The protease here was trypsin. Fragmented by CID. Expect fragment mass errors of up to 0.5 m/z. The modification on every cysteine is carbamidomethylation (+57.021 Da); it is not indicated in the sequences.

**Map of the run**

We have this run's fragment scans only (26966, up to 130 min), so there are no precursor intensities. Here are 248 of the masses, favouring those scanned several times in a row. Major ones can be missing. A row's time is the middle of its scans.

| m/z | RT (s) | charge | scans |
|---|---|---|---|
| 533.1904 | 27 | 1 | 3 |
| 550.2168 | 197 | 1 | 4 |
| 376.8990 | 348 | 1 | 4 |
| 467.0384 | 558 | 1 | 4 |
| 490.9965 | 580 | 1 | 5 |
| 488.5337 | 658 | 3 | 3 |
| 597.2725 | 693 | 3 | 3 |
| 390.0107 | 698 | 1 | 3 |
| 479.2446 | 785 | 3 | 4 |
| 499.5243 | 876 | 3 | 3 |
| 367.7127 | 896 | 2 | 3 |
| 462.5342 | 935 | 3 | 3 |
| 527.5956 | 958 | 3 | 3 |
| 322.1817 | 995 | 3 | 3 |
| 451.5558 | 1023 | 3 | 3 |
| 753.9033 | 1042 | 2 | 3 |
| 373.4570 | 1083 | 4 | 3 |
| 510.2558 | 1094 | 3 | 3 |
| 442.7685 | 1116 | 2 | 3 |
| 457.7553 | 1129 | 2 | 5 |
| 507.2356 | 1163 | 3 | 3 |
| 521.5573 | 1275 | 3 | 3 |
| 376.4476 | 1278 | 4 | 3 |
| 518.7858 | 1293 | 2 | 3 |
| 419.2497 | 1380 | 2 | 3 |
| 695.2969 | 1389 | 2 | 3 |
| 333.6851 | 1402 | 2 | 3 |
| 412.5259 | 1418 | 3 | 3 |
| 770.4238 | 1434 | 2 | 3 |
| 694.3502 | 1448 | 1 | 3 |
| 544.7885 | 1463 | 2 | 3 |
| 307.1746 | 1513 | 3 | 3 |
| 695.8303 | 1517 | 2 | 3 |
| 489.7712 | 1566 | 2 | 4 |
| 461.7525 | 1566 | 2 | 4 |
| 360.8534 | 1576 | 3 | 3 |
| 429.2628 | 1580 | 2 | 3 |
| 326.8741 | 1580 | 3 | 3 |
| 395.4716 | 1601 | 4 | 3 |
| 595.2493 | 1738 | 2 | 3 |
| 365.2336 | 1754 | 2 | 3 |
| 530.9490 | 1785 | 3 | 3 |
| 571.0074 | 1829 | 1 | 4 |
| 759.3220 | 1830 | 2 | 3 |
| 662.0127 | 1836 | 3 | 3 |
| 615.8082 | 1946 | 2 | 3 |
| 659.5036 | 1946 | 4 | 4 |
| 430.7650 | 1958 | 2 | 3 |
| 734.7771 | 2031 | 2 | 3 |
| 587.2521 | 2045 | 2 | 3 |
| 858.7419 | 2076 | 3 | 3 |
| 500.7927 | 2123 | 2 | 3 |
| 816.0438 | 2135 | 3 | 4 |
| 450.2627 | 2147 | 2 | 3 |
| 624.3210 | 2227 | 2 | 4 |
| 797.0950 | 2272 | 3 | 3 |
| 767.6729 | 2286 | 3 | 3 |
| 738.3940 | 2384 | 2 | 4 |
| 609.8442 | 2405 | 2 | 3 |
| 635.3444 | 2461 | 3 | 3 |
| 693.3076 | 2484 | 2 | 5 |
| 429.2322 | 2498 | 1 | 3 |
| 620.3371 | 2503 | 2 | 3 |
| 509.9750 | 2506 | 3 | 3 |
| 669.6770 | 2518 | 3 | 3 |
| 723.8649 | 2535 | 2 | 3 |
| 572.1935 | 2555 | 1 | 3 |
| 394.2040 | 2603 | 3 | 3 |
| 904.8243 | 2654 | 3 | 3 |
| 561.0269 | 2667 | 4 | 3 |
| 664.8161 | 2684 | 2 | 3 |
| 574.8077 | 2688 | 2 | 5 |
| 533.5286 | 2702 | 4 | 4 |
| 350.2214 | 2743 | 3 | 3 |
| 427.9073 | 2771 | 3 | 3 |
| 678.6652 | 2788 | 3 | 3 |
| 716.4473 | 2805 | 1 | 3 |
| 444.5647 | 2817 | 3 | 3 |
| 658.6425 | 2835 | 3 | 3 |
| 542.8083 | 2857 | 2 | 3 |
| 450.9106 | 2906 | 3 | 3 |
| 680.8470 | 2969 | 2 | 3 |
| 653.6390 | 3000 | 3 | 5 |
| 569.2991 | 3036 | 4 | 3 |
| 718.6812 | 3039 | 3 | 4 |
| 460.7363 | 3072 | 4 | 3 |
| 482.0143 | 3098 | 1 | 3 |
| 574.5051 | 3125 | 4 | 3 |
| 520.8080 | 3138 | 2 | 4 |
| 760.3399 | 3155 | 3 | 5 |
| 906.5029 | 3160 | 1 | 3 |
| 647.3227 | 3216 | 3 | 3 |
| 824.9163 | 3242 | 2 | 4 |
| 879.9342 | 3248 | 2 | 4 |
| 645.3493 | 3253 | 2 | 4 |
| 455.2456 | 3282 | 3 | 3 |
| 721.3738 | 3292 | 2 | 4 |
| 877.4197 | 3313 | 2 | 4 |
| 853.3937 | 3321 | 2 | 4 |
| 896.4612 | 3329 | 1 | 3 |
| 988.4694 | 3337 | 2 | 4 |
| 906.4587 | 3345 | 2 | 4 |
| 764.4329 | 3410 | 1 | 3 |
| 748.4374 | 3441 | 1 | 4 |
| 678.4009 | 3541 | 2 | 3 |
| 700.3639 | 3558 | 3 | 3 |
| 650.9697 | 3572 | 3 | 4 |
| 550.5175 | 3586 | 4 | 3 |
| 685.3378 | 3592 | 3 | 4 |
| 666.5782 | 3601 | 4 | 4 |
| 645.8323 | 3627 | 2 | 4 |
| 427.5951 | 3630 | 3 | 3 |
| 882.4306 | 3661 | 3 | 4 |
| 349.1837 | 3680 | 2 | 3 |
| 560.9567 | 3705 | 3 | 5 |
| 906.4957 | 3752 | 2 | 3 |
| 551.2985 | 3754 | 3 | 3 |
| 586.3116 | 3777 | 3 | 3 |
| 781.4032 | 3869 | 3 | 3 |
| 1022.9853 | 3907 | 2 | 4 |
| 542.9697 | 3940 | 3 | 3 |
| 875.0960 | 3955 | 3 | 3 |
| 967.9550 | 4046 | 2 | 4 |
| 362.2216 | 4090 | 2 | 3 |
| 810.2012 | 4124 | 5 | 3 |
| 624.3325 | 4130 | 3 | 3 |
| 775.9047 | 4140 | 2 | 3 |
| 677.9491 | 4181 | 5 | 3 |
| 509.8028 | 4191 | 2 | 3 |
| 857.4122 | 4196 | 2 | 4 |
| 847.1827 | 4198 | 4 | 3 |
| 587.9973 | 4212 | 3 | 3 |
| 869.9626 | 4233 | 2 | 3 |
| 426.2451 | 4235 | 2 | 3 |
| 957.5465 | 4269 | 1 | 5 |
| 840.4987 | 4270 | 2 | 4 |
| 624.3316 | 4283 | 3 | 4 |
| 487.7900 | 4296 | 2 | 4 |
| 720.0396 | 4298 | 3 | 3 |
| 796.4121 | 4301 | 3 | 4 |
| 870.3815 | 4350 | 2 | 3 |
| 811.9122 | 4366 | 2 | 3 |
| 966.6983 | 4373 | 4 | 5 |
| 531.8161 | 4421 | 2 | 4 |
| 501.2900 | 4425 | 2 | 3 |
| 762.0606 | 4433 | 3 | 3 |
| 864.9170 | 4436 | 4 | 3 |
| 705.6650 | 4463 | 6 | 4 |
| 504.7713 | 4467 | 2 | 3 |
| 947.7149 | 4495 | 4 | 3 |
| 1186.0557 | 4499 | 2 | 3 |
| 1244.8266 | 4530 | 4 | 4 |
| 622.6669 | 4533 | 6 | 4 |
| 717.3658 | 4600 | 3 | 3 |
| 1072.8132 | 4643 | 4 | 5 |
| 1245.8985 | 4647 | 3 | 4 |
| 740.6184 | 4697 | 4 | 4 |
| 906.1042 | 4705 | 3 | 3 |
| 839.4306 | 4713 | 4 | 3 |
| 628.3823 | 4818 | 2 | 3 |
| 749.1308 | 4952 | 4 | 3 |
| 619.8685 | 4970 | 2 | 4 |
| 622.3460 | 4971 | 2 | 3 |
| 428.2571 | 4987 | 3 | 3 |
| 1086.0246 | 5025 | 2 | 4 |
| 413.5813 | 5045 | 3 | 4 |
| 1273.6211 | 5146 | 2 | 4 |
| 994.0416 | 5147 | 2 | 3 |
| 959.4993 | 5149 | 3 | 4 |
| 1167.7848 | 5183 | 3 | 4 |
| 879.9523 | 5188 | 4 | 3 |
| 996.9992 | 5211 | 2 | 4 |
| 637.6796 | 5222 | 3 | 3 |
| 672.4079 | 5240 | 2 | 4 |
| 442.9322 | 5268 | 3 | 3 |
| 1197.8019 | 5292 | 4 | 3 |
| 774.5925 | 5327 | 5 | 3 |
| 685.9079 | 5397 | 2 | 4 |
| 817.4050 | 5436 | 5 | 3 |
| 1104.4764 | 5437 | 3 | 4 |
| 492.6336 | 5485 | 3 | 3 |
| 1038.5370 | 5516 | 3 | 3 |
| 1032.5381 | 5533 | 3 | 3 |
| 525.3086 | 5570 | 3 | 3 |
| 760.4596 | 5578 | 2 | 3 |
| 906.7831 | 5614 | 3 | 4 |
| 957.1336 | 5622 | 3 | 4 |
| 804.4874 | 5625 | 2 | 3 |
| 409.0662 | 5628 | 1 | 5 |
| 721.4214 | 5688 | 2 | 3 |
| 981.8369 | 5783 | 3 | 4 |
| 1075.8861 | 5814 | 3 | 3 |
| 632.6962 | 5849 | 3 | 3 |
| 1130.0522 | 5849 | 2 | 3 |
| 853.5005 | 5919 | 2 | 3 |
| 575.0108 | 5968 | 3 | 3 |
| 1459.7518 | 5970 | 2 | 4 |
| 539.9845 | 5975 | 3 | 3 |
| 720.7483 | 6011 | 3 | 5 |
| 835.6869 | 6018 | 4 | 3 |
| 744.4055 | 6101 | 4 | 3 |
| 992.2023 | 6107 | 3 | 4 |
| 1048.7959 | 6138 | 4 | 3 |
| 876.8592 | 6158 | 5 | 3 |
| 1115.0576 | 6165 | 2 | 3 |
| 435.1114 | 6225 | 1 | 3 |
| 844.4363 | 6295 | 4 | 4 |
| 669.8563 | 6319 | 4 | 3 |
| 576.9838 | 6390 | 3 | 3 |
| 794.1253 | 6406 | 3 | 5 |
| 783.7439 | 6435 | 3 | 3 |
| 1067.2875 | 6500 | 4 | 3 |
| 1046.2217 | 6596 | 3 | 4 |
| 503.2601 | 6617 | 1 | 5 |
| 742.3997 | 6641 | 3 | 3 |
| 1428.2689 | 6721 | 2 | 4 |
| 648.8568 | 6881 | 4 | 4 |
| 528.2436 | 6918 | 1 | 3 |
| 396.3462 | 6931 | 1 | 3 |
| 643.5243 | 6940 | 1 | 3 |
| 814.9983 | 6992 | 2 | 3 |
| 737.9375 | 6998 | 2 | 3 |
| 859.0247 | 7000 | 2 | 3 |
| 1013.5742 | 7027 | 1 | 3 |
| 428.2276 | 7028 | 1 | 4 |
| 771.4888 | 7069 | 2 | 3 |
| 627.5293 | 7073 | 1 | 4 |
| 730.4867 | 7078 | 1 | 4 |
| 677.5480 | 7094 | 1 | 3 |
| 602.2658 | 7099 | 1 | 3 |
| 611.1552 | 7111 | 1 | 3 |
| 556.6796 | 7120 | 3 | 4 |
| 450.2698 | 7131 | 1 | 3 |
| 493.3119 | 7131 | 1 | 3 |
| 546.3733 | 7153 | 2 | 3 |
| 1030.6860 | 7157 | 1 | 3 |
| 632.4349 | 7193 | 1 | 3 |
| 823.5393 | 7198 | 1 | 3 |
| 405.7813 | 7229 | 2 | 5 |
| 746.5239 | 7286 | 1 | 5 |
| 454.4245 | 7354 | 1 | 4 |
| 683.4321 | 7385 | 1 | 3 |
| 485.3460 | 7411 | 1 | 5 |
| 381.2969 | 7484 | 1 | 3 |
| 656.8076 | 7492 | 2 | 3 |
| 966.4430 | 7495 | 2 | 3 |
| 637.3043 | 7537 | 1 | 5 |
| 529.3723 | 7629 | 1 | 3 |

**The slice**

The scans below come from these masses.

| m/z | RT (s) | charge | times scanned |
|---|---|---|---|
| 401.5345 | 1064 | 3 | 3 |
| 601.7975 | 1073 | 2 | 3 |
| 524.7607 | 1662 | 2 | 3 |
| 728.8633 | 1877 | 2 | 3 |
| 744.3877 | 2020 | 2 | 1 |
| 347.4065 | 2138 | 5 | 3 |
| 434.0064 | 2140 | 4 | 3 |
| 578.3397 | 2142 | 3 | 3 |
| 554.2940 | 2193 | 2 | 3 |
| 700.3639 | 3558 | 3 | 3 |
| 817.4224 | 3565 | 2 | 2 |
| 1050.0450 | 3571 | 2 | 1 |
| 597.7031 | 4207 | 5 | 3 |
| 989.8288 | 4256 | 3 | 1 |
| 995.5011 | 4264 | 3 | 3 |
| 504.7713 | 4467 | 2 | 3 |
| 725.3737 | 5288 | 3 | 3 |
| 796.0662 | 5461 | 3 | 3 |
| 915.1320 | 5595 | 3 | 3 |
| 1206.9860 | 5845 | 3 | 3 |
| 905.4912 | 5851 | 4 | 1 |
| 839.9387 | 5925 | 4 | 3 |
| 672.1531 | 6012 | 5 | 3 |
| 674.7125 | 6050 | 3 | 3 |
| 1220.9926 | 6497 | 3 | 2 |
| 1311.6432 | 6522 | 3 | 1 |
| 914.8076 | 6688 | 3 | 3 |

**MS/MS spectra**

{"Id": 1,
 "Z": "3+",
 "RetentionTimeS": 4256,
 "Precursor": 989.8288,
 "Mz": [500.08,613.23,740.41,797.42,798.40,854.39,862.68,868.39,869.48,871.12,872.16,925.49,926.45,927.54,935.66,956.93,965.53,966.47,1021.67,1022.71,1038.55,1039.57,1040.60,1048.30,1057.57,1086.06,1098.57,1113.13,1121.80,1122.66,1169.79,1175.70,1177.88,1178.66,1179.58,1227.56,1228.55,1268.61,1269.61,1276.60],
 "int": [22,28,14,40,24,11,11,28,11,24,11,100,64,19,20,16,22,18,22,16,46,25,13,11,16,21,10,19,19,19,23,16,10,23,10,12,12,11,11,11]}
Sequence: CVEQ(-17.03)IIEKDEGPFYTHLGAGPNVAAIR
Estimated probability: 45%
Close rivals: something unlisted, probability 55%
Assigned peaks:
ion	m/z
y10	925.49
y10 13C	926.45
y11	1038.55
y8	797.42
y9	868.39
b5	613.23
y11 13C	1039.57
y17++	871.12
y8 13C	798.40
b16++ or b8-H2O	965.53
b4	500.08
b19++	1086.06
y18++	935.66
y21++	1121.80
y12	1175.70
y7	740.41
b10	1227.56
y13	1276.60
y9 13C	869.48
b9	1098.57

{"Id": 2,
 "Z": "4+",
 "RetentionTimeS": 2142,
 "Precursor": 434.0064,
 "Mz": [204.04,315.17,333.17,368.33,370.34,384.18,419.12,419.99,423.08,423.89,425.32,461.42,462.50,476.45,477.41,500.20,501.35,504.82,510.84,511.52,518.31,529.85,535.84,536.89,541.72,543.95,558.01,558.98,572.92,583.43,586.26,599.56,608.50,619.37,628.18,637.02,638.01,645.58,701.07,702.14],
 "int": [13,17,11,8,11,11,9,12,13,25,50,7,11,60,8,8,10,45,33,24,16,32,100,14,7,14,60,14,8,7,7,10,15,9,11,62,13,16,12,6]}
Sequence: AIRIERVIYTGKEGK
Estimated probability: 99%
Assigned peaks:
ion	m/z
b11++	637.02
b9++	558.01
b8++	476.45
b11+++	425.32
b13+++	510.84
b14+++	529.85
y3-H2O	315.17
y5	518.31
b10++	608.50
y2	204.04
b12++	701.07
b7++	419.99
y3	333.17
b6++	370.34
y5-NH3	501.35
b10-H2O++	599.56
y6	619.37
y5-H2O	500.20
y4	461.42
b5	583.43

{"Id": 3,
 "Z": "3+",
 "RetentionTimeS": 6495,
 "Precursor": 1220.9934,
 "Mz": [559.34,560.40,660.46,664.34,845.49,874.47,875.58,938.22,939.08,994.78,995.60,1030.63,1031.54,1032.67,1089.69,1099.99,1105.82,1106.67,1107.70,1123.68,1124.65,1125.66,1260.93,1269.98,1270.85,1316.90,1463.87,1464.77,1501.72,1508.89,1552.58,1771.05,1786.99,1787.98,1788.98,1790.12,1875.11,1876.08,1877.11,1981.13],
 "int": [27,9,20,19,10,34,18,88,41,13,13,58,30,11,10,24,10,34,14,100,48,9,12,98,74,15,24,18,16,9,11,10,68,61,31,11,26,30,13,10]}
Sequence: ITLQNGK(+42.01)LNVPENPIIPYIEGDGIGVDVTPAMLK
Estimated probability: 85%
Close rivals: (+42.01)-ITLQNGKLNVPENPIIPYIEGDGIGVDVTPAMLK, probability 5%
Assigned peaks for the leading candidate:
ion	m/z
b10	1123.68
y24++	1269.98
y18++	938.22
b16	1786.99
b16 13C	1787.98
y10	1030.63
b10 13C	1124.65
b10-NH3	1106.67
y8	874.47
y10 13C	1031.54
y18 13C	1876.08
y5	559.34
y18	1875.11
y21++	1099.99
b13	1463.87
y6	660.46
y8 13C	875.58
b13 13C	1464.77
y15	1501.72
b10-NH3 13C	1107.70
y19++	994.78
y24-H2O++	1260.93
y5 13C	560.40
y28-H2O++	1508.89

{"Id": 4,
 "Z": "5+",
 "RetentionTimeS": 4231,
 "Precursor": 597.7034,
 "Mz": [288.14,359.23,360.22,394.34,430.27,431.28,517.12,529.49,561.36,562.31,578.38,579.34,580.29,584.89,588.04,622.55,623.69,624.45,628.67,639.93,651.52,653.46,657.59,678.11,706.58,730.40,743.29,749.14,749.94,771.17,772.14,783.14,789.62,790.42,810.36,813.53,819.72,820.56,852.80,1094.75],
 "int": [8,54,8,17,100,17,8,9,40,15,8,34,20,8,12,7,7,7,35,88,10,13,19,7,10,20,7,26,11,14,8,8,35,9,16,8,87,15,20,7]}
Sequence: CVEQIIEKDEGPFYTHLGAGPNVAAIR
Estimated probability: 99%
Assigned peaks:
ion	m/z
y4	430.27
b22+++	819.72
y3	359.23
b20+++	749.14
b23+++	852.80
b19+++	730.40
y4 13C	431.28
b18+++	706.58
b11++	651.52
y5	529.49
b4	517.12
y3 13C	360.22
y2	288.14
b19++	1094.75
b6	743.29

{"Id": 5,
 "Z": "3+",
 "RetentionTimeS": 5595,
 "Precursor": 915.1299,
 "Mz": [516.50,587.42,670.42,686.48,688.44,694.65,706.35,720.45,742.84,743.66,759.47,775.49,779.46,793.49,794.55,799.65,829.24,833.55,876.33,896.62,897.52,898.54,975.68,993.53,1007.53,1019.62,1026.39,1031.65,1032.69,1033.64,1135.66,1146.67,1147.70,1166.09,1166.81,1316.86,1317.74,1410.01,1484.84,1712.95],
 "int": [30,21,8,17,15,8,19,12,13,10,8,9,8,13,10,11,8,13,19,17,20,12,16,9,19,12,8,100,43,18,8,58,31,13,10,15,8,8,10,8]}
Sequence: TTTTAMVSSIYAEAGLDPTFVNGGLVK
Estimated probability: 90%
Assigned peaks:
ion	m/z
y10	1031.65
y11	1146.67
y10 13C	1032.69
y11 13C	1147.70
y10++	516.50
y6	587.42
y17++	876.33
b7	706.35
b18-H2O++	896.62
y7	686.48
y13	1316.86
b7-H2O	688.44
y8	833.55
b8	793.49
b15++	742.84
y20++	1019.62
b16++	799.65
b15	1484.84
b8-H2O	775.49
b10	993.53
y14++	694.65
b17	1712.95
y13 13C	1317.74

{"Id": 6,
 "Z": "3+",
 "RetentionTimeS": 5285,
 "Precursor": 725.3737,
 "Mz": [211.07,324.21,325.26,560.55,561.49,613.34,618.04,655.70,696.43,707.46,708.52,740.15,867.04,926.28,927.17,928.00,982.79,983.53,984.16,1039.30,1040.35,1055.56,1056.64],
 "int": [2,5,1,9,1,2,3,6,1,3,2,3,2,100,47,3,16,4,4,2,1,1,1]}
Sequence: PLIPCDLMDGRDAFLTLAR
Estimated probability: 90%
Assigned peaks:
ion	m/z
y16++	926.28
y17++	982.79
y10++	560.55
y17+++	655.70
b3	324.21
y13++	740.15
b2	211.07
b9	1055.56
b6	696.43

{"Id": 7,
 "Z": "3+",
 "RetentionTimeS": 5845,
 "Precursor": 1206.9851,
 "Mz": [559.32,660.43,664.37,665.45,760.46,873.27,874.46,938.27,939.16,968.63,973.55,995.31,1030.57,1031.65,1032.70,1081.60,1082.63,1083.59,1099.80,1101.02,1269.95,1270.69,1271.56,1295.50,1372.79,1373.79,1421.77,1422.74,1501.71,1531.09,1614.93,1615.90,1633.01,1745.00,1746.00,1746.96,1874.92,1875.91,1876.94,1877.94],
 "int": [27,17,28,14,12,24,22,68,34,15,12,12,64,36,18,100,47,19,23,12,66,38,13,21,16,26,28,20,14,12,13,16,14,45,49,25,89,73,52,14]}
Compared with scan 3, this peptide measures about 42.02 Da lighter. Recurring here: scan 3's y6, y8, y10, y15, y18, y18++, y21++ and y24++. Moved by the same mass: scan 3's b10 to 1081.60, b13 to 1421.77, b16 to 1745.00.
Sequence: ITLQNGKLNVPENPIIPYIEGDGIGVDVTPAMLK
Estimated probability: 90%
Assigned peaks:
ion	m/z
b10	1081.60
y18	1874.92
y18 13C	1875.91
y18++	938.27
y24++	1269.95
y10	1030.57
b16 13C	1746.00
b10 13C	1082.63
b16	1745.00
y10 13C	1031.65
b13	1421.77
y5	559.32
b16++	873.27
y21++	1099.80
y8	874.46
b24++	1295.50
b13 13C	1422.74
y6	660.43
y14	1372.79
y15	1501.71
y9	973.55
b29++	1531.09

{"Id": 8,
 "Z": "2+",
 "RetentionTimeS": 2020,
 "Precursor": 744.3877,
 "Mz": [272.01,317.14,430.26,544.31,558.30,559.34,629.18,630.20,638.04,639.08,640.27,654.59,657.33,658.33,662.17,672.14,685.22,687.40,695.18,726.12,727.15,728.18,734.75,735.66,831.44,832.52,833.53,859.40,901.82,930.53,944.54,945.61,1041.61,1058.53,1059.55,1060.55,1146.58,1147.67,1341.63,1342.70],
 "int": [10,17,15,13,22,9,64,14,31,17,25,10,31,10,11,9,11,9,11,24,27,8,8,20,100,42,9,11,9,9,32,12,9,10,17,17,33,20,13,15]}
Sequence: VNQSDISDAQIK(+42.01)K
Estimated probability: 98%
Assigned peaks:
ion	m/z
y7	831.44
y5	629.18
y7 13C	832.52
y10	1146.58
y8	944.54
b6	657.33
y11++	638.04
b6-NH3	640.27
y4	558.30
y10 13C	1147.67
precursor-H2O++	735.66
y2	317.14
y9	1059.55
y3	430.26
y5 13C	630.20
b5	544.31
b12	1341.63
y8 13C	945.61
y12++	695.18
b8	859.40
b6 13C	658.33
b10	1058.53
y4 13C	559.34
b9	930.53

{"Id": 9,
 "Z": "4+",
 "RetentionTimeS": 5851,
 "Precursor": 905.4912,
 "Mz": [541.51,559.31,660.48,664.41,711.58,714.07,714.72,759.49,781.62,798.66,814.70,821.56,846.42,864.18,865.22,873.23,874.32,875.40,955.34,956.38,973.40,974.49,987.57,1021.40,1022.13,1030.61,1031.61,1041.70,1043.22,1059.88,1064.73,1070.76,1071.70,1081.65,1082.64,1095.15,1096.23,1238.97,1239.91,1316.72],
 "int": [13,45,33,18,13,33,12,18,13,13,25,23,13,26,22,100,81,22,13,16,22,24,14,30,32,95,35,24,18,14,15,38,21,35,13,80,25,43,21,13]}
The same neutral mass as scan 7, in a different charge state and at about the same time. The peaks in common include that scan's b10, b16++, y5, y6, y9 and y10.
Sequence: ITLQNGKLNVPENPIIPYIEGDGIGVDVTPAMLK
Estimated probability: 90%
Assigned peaks:
ion	m/z
b16++	873.23
y10	1030.61
y5	559.31
b23++	1238.97
b10	1081.65
y10 13C	1031.61
y6	660.48
y9	973.40
y7	759.49
b19++	1059.88
b10++	541.51
b13++	711.58
b10 13C	1082.64

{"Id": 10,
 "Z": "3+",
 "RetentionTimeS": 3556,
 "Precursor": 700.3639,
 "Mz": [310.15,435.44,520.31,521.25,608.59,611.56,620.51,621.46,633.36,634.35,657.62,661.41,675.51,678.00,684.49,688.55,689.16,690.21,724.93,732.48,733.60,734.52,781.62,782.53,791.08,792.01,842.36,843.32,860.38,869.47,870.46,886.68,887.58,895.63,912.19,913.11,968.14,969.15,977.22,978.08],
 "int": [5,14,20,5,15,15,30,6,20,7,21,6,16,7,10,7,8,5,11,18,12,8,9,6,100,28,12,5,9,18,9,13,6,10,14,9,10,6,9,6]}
Sequence: EFGGKPEDEQLHVLPLYK
Estimated probability: 99%
Assigned peaks:
ion	m/z
y13++	791.08
y10++	620.51
y17+++	657.62
y5	633.36
y4	520.31
y7	869.47
y6	732.48
b12-H2O++	675.51
y16+++	608.59
y10-H2O++	611.56
y7++	435.44
y16++	912.19
b16-H2O++	886.68
b8-H2O	842.36
b13-H2O++	724.93
b16++	895.63
b12++	684.49
b17-H2O++	968.14
b14-H2O++	781.62
b8	860.38
y7 13C	870.46
b17++	977.22
y11++	678.00
y5 13C	634.35
y2	310.15
y4 13C	521.25

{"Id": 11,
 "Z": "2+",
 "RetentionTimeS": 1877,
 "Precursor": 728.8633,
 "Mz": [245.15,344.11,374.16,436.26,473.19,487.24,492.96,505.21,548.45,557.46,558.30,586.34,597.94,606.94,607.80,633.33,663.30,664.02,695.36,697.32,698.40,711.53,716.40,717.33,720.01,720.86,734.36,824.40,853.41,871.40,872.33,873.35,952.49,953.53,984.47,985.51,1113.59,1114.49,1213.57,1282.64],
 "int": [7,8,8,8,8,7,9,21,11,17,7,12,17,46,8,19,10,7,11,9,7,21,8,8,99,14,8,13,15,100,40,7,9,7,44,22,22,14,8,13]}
Sequence: MLVELHTQSQDR
Estimated probability: 99%
Assigned peaks:
ion	m/z
y7	871.40
precursor-H2O++	720.01
y10++	606.94
y8	984.47
y7 13C	872.33
y8 13C	985.51
y9	1113.59
y4	505.21
y5	633.33
y10-H2O++	597.94
y9++	557.46
y7-H2O	853.41
y9 13C	1114.49
b7	824.40
b11	1282.64
b5	586.34
a6	695.36
y9-H2O++	548.45
y11++	663.30
y8++	492.96
b8	952.49
b4	473.19
y6-H2O	716.40
y7++	436.26
b3	344.11
y6	734.36
y4-H2O	487.24
b2	245.15

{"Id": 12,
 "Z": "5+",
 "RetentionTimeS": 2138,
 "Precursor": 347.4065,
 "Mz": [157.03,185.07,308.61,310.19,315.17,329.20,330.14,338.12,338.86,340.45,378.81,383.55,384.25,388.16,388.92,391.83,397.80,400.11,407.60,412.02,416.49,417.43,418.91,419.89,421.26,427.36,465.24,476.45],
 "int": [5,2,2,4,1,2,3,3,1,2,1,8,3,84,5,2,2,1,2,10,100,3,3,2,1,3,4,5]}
Sequence: AIRIERVIYTGKEGK
Estimated probability: 90%
Assigned peaks:
ion	m/z
b8++	476.45
y6++	310.19

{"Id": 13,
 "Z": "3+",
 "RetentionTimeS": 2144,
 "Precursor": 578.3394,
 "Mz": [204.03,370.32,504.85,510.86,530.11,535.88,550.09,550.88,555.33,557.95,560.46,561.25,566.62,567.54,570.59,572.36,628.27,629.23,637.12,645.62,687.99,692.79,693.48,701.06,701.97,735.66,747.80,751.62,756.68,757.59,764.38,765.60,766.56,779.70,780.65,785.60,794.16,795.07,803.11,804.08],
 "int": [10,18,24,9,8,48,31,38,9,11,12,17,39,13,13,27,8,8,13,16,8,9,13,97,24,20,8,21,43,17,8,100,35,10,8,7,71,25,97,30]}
Same neutral mass as scan 2, at another charge and at about the same time. The peaks in common include that scan's b6++, b9++, b11++, b12++ and y2.
Sequence: AIRIERVIYTGKEGK
Estimated probability: 90%
Assigned peaks:
ion	m/z
b13++	765.60
b12++	701.06
b14++	794.16
b13-H2O++	756.68
precursor-H2O+++	572.36
b6++	370.32
b11++	637.12
b9++	557.95
y2	204.03
y12-H2O++	687.99
y7-H2O	764.38

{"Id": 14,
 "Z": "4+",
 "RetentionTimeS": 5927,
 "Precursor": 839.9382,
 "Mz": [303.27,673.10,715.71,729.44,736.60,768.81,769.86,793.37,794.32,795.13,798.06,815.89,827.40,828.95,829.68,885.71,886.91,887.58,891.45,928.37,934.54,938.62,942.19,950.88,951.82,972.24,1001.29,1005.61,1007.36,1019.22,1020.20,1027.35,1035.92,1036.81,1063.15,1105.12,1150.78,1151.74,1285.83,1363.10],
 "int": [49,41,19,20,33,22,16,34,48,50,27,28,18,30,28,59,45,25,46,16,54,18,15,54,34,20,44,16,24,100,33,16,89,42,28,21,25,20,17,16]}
Sequence: GLDASIEHDIVHGLQALPSRIEQMLSQDKR
Estimated probability: 99%
Assigned peaks:
ion	m/z
b28+++	1019.22
y18++	1035.92
b17++	885.71
y16++	950.88
y2	303.27
y23+++	891.45
y26+++	1001.29
b13++	673.10
b15++	793.37
y19+++	736.60
b16++	828.95
y28+++	1063.15
b11	1150.78
y17++	1007.36
b11 13C	1151.74
b14++ or y6-NH3	729.44
y25+++	972.24
b9	938.62
y24-H2O+++	928.37
b25++	1363.10
y8	1005.61

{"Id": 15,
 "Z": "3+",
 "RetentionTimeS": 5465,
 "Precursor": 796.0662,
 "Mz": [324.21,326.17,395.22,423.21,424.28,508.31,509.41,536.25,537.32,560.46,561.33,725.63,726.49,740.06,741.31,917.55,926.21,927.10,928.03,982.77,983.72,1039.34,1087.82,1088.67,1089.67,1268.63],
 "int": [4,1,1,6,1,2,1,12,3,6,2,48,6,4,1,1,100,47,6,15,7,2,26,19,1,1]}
Against scan 6, the neutral mass is about 212.08 Da heavier. Recurring here: scan 6's y10++, y13++, y16++ and y17++. Moved by the same mass: that scan's b2 to 423.21 (b4 here), b3 to 536.25 (b5 here).
Sequence: PDPLIPCDLMDGRDAFLTLAR
Estimated probability: 90%
Assigned peaks:
ion	m/z
y16++	926.21
y19+++	725.63
y19++	1087.82
y17++	982.77
b5	536.25
y10++	560.46
b4	423.21
y13++	740.06
b5 13C	537.32
a5	508.31
y18++	1039.34
b4 13C	424.28

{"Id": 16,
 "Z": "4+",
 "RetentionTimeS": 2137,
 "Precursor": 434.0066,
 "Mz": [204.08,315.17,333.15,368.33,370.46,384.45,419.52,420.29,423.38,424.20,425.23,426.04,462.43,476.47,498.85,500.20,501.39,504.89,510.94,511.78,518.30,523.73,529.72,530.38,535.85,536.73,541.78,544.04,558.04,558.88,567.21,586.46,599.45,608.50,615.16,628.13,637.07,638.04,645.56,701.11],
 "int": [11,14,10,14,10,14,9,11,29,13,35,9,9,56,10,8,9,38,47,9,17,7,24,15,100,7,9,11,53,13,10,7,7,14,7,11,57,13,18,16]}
The same precursor as scan 2 and at about the same time. Shared peaks include scan 2's b10++, b11++, b11+++, b12++, b13+++, y2, y3 and y5.
Sequence: AIRIERVIYTGKEGK
Estimated probability: 99%
Assigned peaks:
ion	m/z
b11++	637.07
b8++	476.47
b9++	558.04
b13+++	510.94
b11+++	425.23
y5	518.30
b12++	701.11
y10+++	384.45
b10++	608.50
y3-H2O	315.17
y2	204.08
b6++	370.46
y3	333.15
y5-H2O	500.20
b10-H2O++	599.45

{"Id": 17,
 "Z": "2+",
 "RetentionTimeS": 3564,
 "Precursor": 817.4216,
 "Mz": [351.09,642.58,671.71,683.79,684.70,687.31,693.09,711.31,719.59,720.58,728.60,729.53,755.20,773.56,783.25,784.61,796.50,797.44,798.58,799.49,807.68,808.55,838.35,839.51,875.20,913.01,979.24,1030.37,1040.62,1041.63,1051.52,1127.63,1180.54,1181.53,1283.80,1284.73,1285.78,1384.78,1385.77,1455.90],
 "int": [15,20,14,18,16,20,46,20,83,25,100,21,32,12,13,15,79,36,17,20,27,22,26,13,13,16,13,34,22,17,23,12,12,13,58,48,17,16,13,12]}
Sequence: LGLK(+42.01)EGRPFSGVTAC
Estimated probability: 99%
Assigned peaks:
ion	m/z
b14++	728.60
b7	796.50
b12	1283.80
b12 13C	1284.73
b13++	693.09
b7 13C	797.44
y8	838.35
y10	1051.52
b9	1040.62
b12++	642.58
b9 13C	1041.63
b13	1384.78
y3	351.09
y8 13C	839.51
b13 13C	1385.77
y11	1180.54
b14	1455.90
b10	1127.63

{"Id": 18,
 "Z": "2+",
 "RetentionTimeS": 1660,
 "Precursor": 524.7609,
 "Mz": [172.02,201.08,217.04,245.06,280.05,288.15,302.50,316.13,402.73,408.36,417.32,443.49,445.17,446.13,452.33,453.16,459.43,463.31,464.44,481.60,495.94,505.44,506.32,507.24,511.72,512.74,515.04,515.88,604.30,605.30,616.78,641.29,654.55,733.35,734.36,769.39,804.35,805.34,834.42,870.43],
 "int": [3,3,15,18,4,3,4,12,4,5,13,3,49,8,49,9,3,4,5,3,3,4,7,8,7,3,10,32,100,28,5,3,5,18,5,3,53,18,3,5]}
Sequence: MLAEPVKTC
Estimated probability: 99%
Assigned peaks:
ion	m/z
y5	604.30
y7	804.35
b4	445.17
precursor-H2O++	515.88
y5 13C	605.30
y6	733.35
y7 13C	805.34
b2	245.06
a2	217.04
b3	316.13
y4	507.24
b4 13C	446.13
y6 13C	734.36
b8	870.43
y2	280.05
y7++	402.73
b7	769.39
a3	288.15
b6	641.29

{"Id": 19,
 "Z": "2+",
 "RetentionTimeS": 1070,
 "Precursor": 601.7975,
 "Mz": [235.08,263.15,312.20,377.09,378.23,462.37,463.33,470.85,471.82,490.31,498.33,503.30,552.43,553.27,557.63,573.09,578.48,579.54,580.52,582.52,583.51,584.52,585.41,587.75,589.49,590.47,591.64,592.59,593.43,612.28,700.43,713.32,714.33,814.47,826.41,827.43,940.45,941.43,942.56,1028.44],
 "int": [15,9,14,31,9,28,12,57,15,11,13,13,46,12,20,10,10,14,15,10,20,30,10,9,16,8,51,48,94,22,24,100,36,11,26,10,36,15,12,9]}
Sequence: VYNITNGEHR
Estimated probability: 99%
Assigned peaks:
ion	m/z
y6	713.32
y8++	470.85
y9++	552.43
y8	940.45
y6 13C	714.33
b3	377.09
y7	826.41
y5	612.28
y8 13C	941.43
a2	235.08
y2	312.20
y4	498.33
b4	490.31
y7 13C	827.43
b2	263.15
b3 13C	378.23
b9	1028.44

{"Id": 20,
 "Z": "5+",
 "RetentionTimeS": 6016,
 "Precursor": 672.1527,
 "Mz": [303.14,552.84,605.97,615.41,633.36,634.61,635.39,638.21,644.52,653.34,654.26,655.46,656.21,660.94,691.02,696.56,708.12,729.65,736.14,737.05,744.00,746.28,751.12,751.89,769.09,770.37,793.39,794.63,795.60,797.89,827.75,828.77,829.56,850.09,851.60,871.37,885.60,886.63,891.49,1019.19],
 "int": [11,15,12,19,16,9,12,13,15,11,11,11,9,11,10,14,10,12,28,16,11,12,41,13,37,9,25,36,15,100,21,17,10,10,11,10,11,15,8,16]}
The same neutral mass as scan 14, in a different charge state. Shared peaks include scan 14's b15++, b17++, y2 and y23+++.
Sequence: GLDASIEHDIVHGLQALPSRIEQMLSQDKR
Estimated probability: 90%
Assigned peaks:
ion	m/z
y13++	794.63
b15++	793.39
b23+++	827.75
y5	633.36
y15++	886.63
b12++	644.52
b14++	729.65
y6	746.28
y2	303.14
b17++	885.60
b24+++	871.37
y18+++	691.02
y23+++	891.49

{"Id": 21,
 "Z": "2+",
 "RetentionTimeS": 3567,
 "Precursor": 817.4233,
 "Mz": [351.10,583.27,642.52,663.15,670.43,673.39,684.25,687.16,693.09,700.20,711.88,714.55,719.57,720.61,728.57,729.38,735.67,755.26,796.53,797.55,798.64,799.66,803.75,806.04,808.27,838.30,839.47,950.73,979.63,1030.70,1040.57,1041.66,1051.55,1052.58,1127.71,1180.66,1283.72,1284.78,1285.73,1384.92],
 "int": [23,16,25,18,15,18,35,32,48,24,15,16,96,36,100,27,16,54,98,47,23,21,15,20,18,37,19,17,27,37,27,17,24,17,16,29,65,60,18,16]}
The same precursor as scan 17 and at about the same time. Recurring here: scan 17's b12, b12++, b13++, b14++, y3, y8, y10 and y11.
Sequence: LGLK(+42.01)EGRPFSGVTAC
Estimated probability: 99%
Assigned peaks:
ion	m/z
b14++	728.57
b7	796.53
b12	1283.72
b12 13C	1284.78
b13++	693.09
b7 13C	797.55
y8	838.30
y11	1180.66
b9	1040.57
b12++	642.52
y10	1051.55
y3	351.10
y8 13C	839.47
precursor-H2O++	808.27
y10 13C	1052.58
b9 13C	1041.66
b10	1127.71
b5	583.27

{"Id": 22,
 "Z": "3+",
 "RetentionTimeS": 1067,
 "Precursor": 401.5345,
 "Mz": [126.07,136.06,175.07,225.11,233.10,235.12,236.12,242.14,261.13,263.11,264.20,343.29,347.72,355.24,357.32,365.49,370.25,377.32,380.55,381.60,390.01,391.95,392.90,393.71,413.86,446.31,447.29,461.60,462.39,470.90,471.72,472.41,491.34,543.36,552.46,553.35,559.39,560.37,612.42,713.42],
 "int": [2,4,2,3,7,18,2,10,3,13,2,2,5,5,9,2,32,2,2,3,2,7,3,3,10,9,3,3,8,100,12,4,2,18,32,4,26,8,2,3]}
Same neutral mass as scan 19, at another charge and at about the same time. The peaks in common include that scan's b2, b3, y5, y6, y8++ and y9++.
Sequence: VYNITNGEHR
Estimated probability: 99%
Assigned peaks:
ion	m/z
y8++	470.90
y9++	552.46
a2	235.12
y9-H2O++	543.36
b2	263.11
y7++	413.86
b8++	446.31
y6++	357.32
Imm-Y	136.06
y6	713.42
y1	175.07
y5	612.42
b3	377.32

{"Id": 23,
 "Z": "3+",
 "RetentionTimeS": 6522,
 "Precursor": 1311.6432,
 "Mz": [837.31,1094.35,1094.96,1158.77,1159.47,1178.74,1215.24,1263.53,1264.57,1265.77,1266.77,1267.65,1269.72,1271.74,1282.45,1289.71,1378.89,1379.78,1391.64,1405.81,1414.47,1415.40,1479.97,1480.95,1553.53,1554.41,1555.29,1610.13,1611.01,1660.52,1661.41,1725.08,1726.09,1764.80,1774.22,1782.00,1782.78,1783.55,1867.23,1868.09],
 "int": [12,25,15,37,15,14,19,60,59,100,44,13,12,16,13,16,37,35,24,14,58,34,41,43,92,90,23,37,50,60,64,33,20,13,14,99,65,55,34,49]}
Sequence: AQGINETLFMALITLESQENHSIQPSELSCALGSSR at M+1
Estimated probability: 75%
Close rivals: AQGINETLFMALITLESQEDHSIQPSELSCALGSSR, probability 15%
Assigned peaks for the leading candidate:
ion	m/z
y23++	1265.77
y32++	1782.00
y28++	1553.53
y12	1263.53
y30++	1660.52
y12 13C	1264.57
y26++	1414.47
y27++	1479.97
y25++	1378.89
y29++	1610.13
y21++	1158.77
y34++	1867.23
y31++	1725.08
y20++	1094.35
y13	1391.64
y22++	1215.24
b12	1289.71
b11-NH3	1159.47
y8	837.31

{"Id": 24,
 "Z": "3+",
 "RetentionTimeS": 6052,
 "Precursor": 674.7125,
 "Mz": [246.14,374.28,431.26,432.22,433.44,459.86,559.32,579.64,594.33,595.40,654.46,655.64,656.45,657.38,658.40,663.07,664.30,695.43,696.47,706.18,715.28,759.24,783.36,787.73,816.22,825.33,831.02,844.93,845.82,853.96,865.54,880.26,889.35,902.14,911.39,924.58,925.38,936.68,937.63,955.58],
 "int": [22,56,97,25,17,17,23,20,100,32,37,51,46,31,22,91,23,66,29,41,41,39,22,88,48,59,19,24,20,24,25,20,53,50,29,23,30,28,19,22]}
Sequence: TTLTAAITTVLAK(+42.01)TYGGAAR
Estimated probability: 99%
Assigned peaks:
ion	m/z
y6	594.33
y5	431.26
y7	695.43
b16++	825.33
y4	374.28
b18++	889.35
b13-H2O++	655.64
b16-H2O++	816.22
b14++	715.28
b7-H2O	654.46
y6 13C	595.40
y7 13C	696.47
y9	936.68
y8	865.54
y5 13C	432.22
y17++ or b17++	853.96
b6	559.32
b19++	924.58
y2	246.14
b10-H2O	955.58
b12++	579.64
b18-H2O++	880.26
y9 13C	937.63

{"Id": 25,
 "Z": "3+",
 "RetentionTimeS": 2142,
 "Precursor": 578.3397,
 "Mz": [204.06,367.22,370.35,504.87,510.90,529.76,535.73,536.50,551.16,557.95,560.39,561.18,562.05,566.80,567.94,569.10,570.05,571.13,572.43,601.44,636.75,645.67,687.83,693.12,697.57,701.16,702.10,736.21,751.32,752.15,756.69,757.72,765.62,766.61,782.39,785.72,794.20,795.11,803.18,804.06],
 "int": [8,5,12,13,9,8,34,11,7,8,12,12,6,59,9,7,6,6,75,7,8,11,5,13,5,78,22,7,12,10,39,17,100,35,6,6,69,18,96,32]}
Same neutral mass as scan 16, in a different charge state and at about the same time. The peaks in common include scan 16's b6++, b9++, b11++, b12++, b13+++ and y2.
Sequence: AIRIERVIYTGKEGK
Estimated probability: 95%
Assigned peaks:
ion	m/z
b13++	765.62
b12++	701.16
precursor-H2O+++	572.43
b14++	794.20
b13-H2O++	756.69
b6++	370.35
b13+++	510.90
y2	204.06
b11++	636.75
b9++	557.95
y6-H2O	601.44
y7	782.39

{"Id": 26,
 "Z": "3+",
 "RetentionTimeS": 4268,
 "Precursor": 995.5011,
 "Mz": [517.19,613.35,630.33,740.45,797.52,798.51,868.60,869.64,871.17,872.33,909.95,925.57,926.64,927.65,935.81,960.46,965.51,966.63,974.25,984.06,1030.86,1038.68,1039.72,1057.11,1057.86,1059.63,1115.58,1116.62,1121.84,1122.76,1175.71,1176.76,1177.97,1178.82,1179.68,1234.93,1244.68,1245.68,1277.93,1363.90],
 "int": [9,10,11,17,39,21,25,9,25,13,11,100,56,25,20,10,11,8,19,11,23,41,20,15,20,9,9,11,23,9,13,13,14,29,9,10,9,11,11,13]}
Sequence: CVEQIIEKDEGPFYTHLGAGPNVAAIR
Estimated probability: 99%
Assigned peaks:
ion	m/z
y10	925.57
y10 13C	926.64
y11	1038.68
y8	797.52
y17++	871.17
y9	868.60
b17++	1030.86
y21++	1121.84
y8 13C	798.51
y11 13C	1039.72
y18++	935.81
b16++	974.25
y7	740.45
y20++	1057.11
y12	1175.71
b5	630.33
y19-H2O++	984.06
y23++	1234.93
b5-NH3	613.35
b10	1244.68
y9 13C	869.64
b4	517.19
b9	1115.58

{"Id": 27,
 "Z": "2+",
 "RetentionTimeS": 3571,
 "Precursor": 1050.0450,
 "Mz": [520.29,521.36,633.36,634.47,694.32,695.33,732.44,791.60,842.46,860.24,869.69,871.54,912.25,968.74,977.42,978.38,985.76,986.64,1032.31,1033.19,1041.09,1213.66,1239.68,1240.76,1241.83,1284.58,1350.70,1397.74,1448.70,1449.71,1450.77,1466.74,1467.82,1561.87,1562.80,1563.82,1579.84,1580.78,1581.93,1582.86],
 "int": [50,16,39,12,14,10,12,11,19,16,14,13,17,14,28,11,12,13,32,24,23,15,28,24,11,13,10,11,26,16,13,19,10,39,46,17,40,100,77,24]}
The same neutral mass as scan 10, at another charge and at about the same time. The peaks in common include scan 10's b8, y4, y5, y6, y7 and y16++.
Sequence: EFGGKPEDEQLHVLPLYK
Estimated probability: 99%
Assigned peaks:
ion	m/z
y13	1580.78
y13 13C	1581.93
y4	520.29
b14-NH3 or y13-H2O	1562.80
b14	1579.84
y5	633.36
y10	1239.68
b13-H2O	1448.70
y10 13C	1240.76
precursor-H2O++	1041.09
b13 or y12-NH3	1466.74
b8-H2O	842.46
y16++	912.25
b8	860.24
b13-H2O 13C	1449.71
y4 13C	521.36
y7	869.69
y6	732.44
y17++	985.76
y5 13C	634.47

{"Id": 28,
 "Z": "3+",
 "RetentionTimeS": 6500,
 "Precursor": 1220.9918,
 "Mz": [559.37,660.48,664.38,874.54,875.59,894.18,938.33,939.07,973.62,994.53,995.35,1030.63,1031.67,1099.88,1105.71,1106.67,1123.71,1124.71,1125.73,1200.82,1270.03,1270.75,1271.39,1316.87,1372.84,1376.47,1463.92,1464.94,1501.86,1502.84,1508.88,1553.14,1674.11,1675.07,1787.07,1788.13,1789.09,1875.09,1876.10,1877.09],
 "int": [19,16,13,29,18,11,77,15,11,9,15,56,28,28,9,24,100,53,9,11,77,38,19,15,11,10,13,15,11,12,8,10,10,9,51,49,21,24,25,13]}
Same precursor as scan 3 and at about the same time. Shared peaks include scan 3's y8, y10, y15, y18, y18++, y19++, y21++ and y24++.
Sequence: ITLQNGK(+42.01)LNVPENPIIPYIEGDGIGVDVTPAMLK
Estimated probability: 85%
Close rivals: (+42.01)-ITLQNGKLNVPENPIIPYIEGDGIGVDVTPAMLK, probability 5%
Assigned peaks for the leading candidate:
ion	m/z
b10	1123.71
y18++	938.33
y24++	1270.03
y10	1030.63
b10 13C	1124.71
b16	1787.07
b16 13C	1788.13
y8	874.54
y21++	1099.88
y10 13C	1031.67
y18 13C	1876.10
b10-NH3	1106.67
y18	1875.09
y5	559.37
y8 13C	875.59
y6	660.48
b13	1463.92
y15 13C	1502.84
y14	1372.84
y9	973.62
y15	1501.86
y12	1200.82
b16++	894.18
y26++	1376.47
b15	1674.11
y19++	994.53
b15 13C	1675.07
b10-H2O	1105.71
y28-H2O++	1508.88

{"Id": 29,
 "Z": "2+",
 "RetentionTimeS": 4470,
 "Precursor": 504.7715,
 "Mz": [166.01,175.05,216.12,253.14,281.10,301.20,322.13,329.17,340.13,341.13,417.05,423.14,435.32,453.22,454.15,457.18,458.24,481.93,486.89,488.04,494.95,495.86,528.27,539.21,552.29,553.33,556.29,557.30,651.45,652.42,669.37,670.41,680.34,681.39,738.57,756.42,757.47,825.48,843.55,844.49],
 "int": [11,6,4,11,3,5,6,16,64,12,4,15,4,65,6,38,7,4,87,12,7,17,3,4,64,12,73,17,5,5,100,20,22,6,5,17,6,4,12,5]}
Sequence: SGAIQVLSSF
Estimated probability: 99%
Assigned peaks:
ion	m/z
b7	669.37
b6	556.29
y4	453.22
y3	340.13
y5	552.29
b5	457.18
y6	680.34
b7 13C	670.41
b8	756.42
b6 13C	557.30
precursor-H2O++	495.86
b4	329.17
y5 13C	553.33
b9	843.55
y1	166.01
y2	253.14
b5 13C	458.24
y4 13C	454.15
y6 13C	681.39
y3-H2O	322.13
b8 13C	757.47
a4	301.20
b7-NH3	652.42
b9 13C	844.49
b7-H2O	651.45
b6-NH3	539.21
b3	216.12
y4-H2O	435.32
b9-H2O	825.48
a6	528.27

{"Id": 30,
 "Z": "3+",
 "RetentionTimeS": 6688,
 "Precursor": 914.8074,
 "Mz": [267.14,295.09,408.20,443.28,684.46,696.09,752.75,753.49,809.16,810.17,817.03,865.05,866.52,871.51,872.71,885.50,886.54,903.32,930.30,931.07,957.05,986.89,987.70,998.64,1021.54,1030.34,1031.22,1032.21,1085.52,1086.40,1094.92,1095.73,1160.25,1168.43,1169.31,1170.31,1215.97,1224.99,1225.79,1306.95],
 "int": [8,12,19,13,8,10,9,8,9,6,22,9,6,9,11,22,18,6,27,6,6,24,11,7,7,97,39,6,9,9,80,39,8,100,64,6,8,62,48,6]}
Sequence: MYLFESLNQLIQTYLPEDQIKR
Estimated probability: 99%
Assigned peaks:
ion	m/z
y19++	1168.43
y17++	1030.34
y18++	1094.92
y20++	1224.99
y15++	930.30
y16++	986.89
y20+++	817.03
y7	885.50
b3	408.20
y7++	443.28
b2	295.09
b14++ or y14++	872.71
y11++	696.09
y12++	752.75
y21+++	871.51
y18-H2O++	1085.52
y13++	809.16
a2	267.14
b5	684.46
b6-H2O	753.49
b7-H2O	866.52

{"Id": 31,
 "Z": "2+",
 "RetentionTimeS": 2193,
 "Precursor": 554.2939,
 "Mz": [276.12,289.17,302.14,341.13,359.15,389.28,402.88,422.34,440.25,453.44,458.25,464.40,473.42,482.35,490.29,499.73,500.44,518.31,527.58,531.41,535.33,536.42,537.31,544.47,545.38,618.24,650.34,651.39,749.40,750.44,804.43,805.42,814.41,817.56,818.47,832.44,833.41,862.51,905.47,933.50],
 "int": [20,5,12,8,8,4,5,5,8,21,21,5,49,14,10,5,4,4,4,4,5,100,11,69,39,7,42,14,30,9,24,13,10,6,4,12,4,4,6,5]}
Sequence: GSTLVCTLTR
Estimated probability: 99%
Assigned peaks:
ion	m/z
y8-H2O++	473.42
y5	650.34
y6	749.40
a8	804.43
b5	458.25
y2	276.12
y5 13C	651.39
y8++	482.35
b8	832.44
b8-H2O	814.41
y4	490.29
y6 13C	750.44
b5-H2O	440.25
b4	359.15
b4-H2O	341.13
b6	618.24
a9	905.47
b9	933.50
y7	862.51
y3	389.28
b8 13C	833.41

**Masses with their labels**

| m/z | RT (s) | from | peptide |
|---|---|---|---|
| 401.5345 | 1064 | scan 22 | VYNITNGEHR |
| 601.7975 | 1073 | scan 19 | VYNITNGEHR |
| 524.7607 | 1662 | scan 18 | MLAEPVKTC |
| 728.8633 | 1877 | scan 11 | MLVELHTQSQDR |
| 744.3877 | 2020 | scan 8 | VNQSDISDAQIK(+42.01)K |
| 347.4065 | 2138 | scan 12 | AIRIERVIYTGKEGK |
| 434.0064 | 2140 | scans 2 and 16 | AIRIERVIYTGKEGK |
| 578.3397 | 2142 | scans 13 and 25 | AIRIERVIYTGKEGK |
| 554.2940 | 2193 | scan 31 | GSTLVCTLTR |
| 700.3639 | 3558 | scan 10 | EFGGKPEDEQLHVLPLYK |
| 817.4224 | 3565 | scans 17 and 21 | LGLK(+42.01)EGRPFSGVTAC |
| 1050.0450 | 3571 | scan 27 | EFGGKPEDEQLHVLPLYK |
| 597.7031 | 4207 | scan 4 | CVEQIIEKDEGPFYTHLGAGPNVAAIR |
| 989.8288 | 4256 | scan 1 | CVEQ(-17.03)IIEKDEGPFYTHLGAGPNVAAIR (only a guess) |
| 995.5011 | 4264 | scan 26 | CVEQIIEKDEGPFYTHLGAGPNVAAIR |
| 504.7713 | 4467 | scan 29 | SGAIQVLSSF |
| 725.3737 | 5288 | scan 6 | PLIPCDLMDGRDAFLTLAR |
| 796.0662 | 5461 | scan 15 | PDPLIPCDLMDGRDAFLTLAR |
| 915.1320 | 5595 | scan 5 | TTTTAMVSSIYAEAGLDPTFVNGGLVK |
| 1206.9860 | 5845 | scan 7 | ITLQNGKLNVPENPIIPYIEGDGIGVDVTPAMLK |
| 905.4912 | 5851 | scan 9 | ITLQNGKLNVPENPIIPYIEGDGIGVDVTPAMLK |
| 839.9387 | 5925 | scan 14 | GLDASIEHDIVHGLQALPSRIEQMLSQDKR |
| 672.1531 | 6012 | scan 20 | GLDASIEHDIVHGLQALPSRIEQMLSQDKR |
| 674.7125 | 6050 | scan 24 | TTLTAAITTVLAK(+42.01)TYGGAAR |
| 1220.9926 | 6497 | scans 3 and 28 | ITLQNGK(+42.01)LNVPENPIIPYIEGDGIGVDVTPAMLK (site uncertain) |
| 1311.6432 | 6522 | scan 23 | AQGINETLFMALITLESQENHSIQPSELSCALGSSR at M+1 (uncertain) |
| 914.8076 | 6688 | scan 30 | MYLFESLNQLIQTYLPEDQIKR |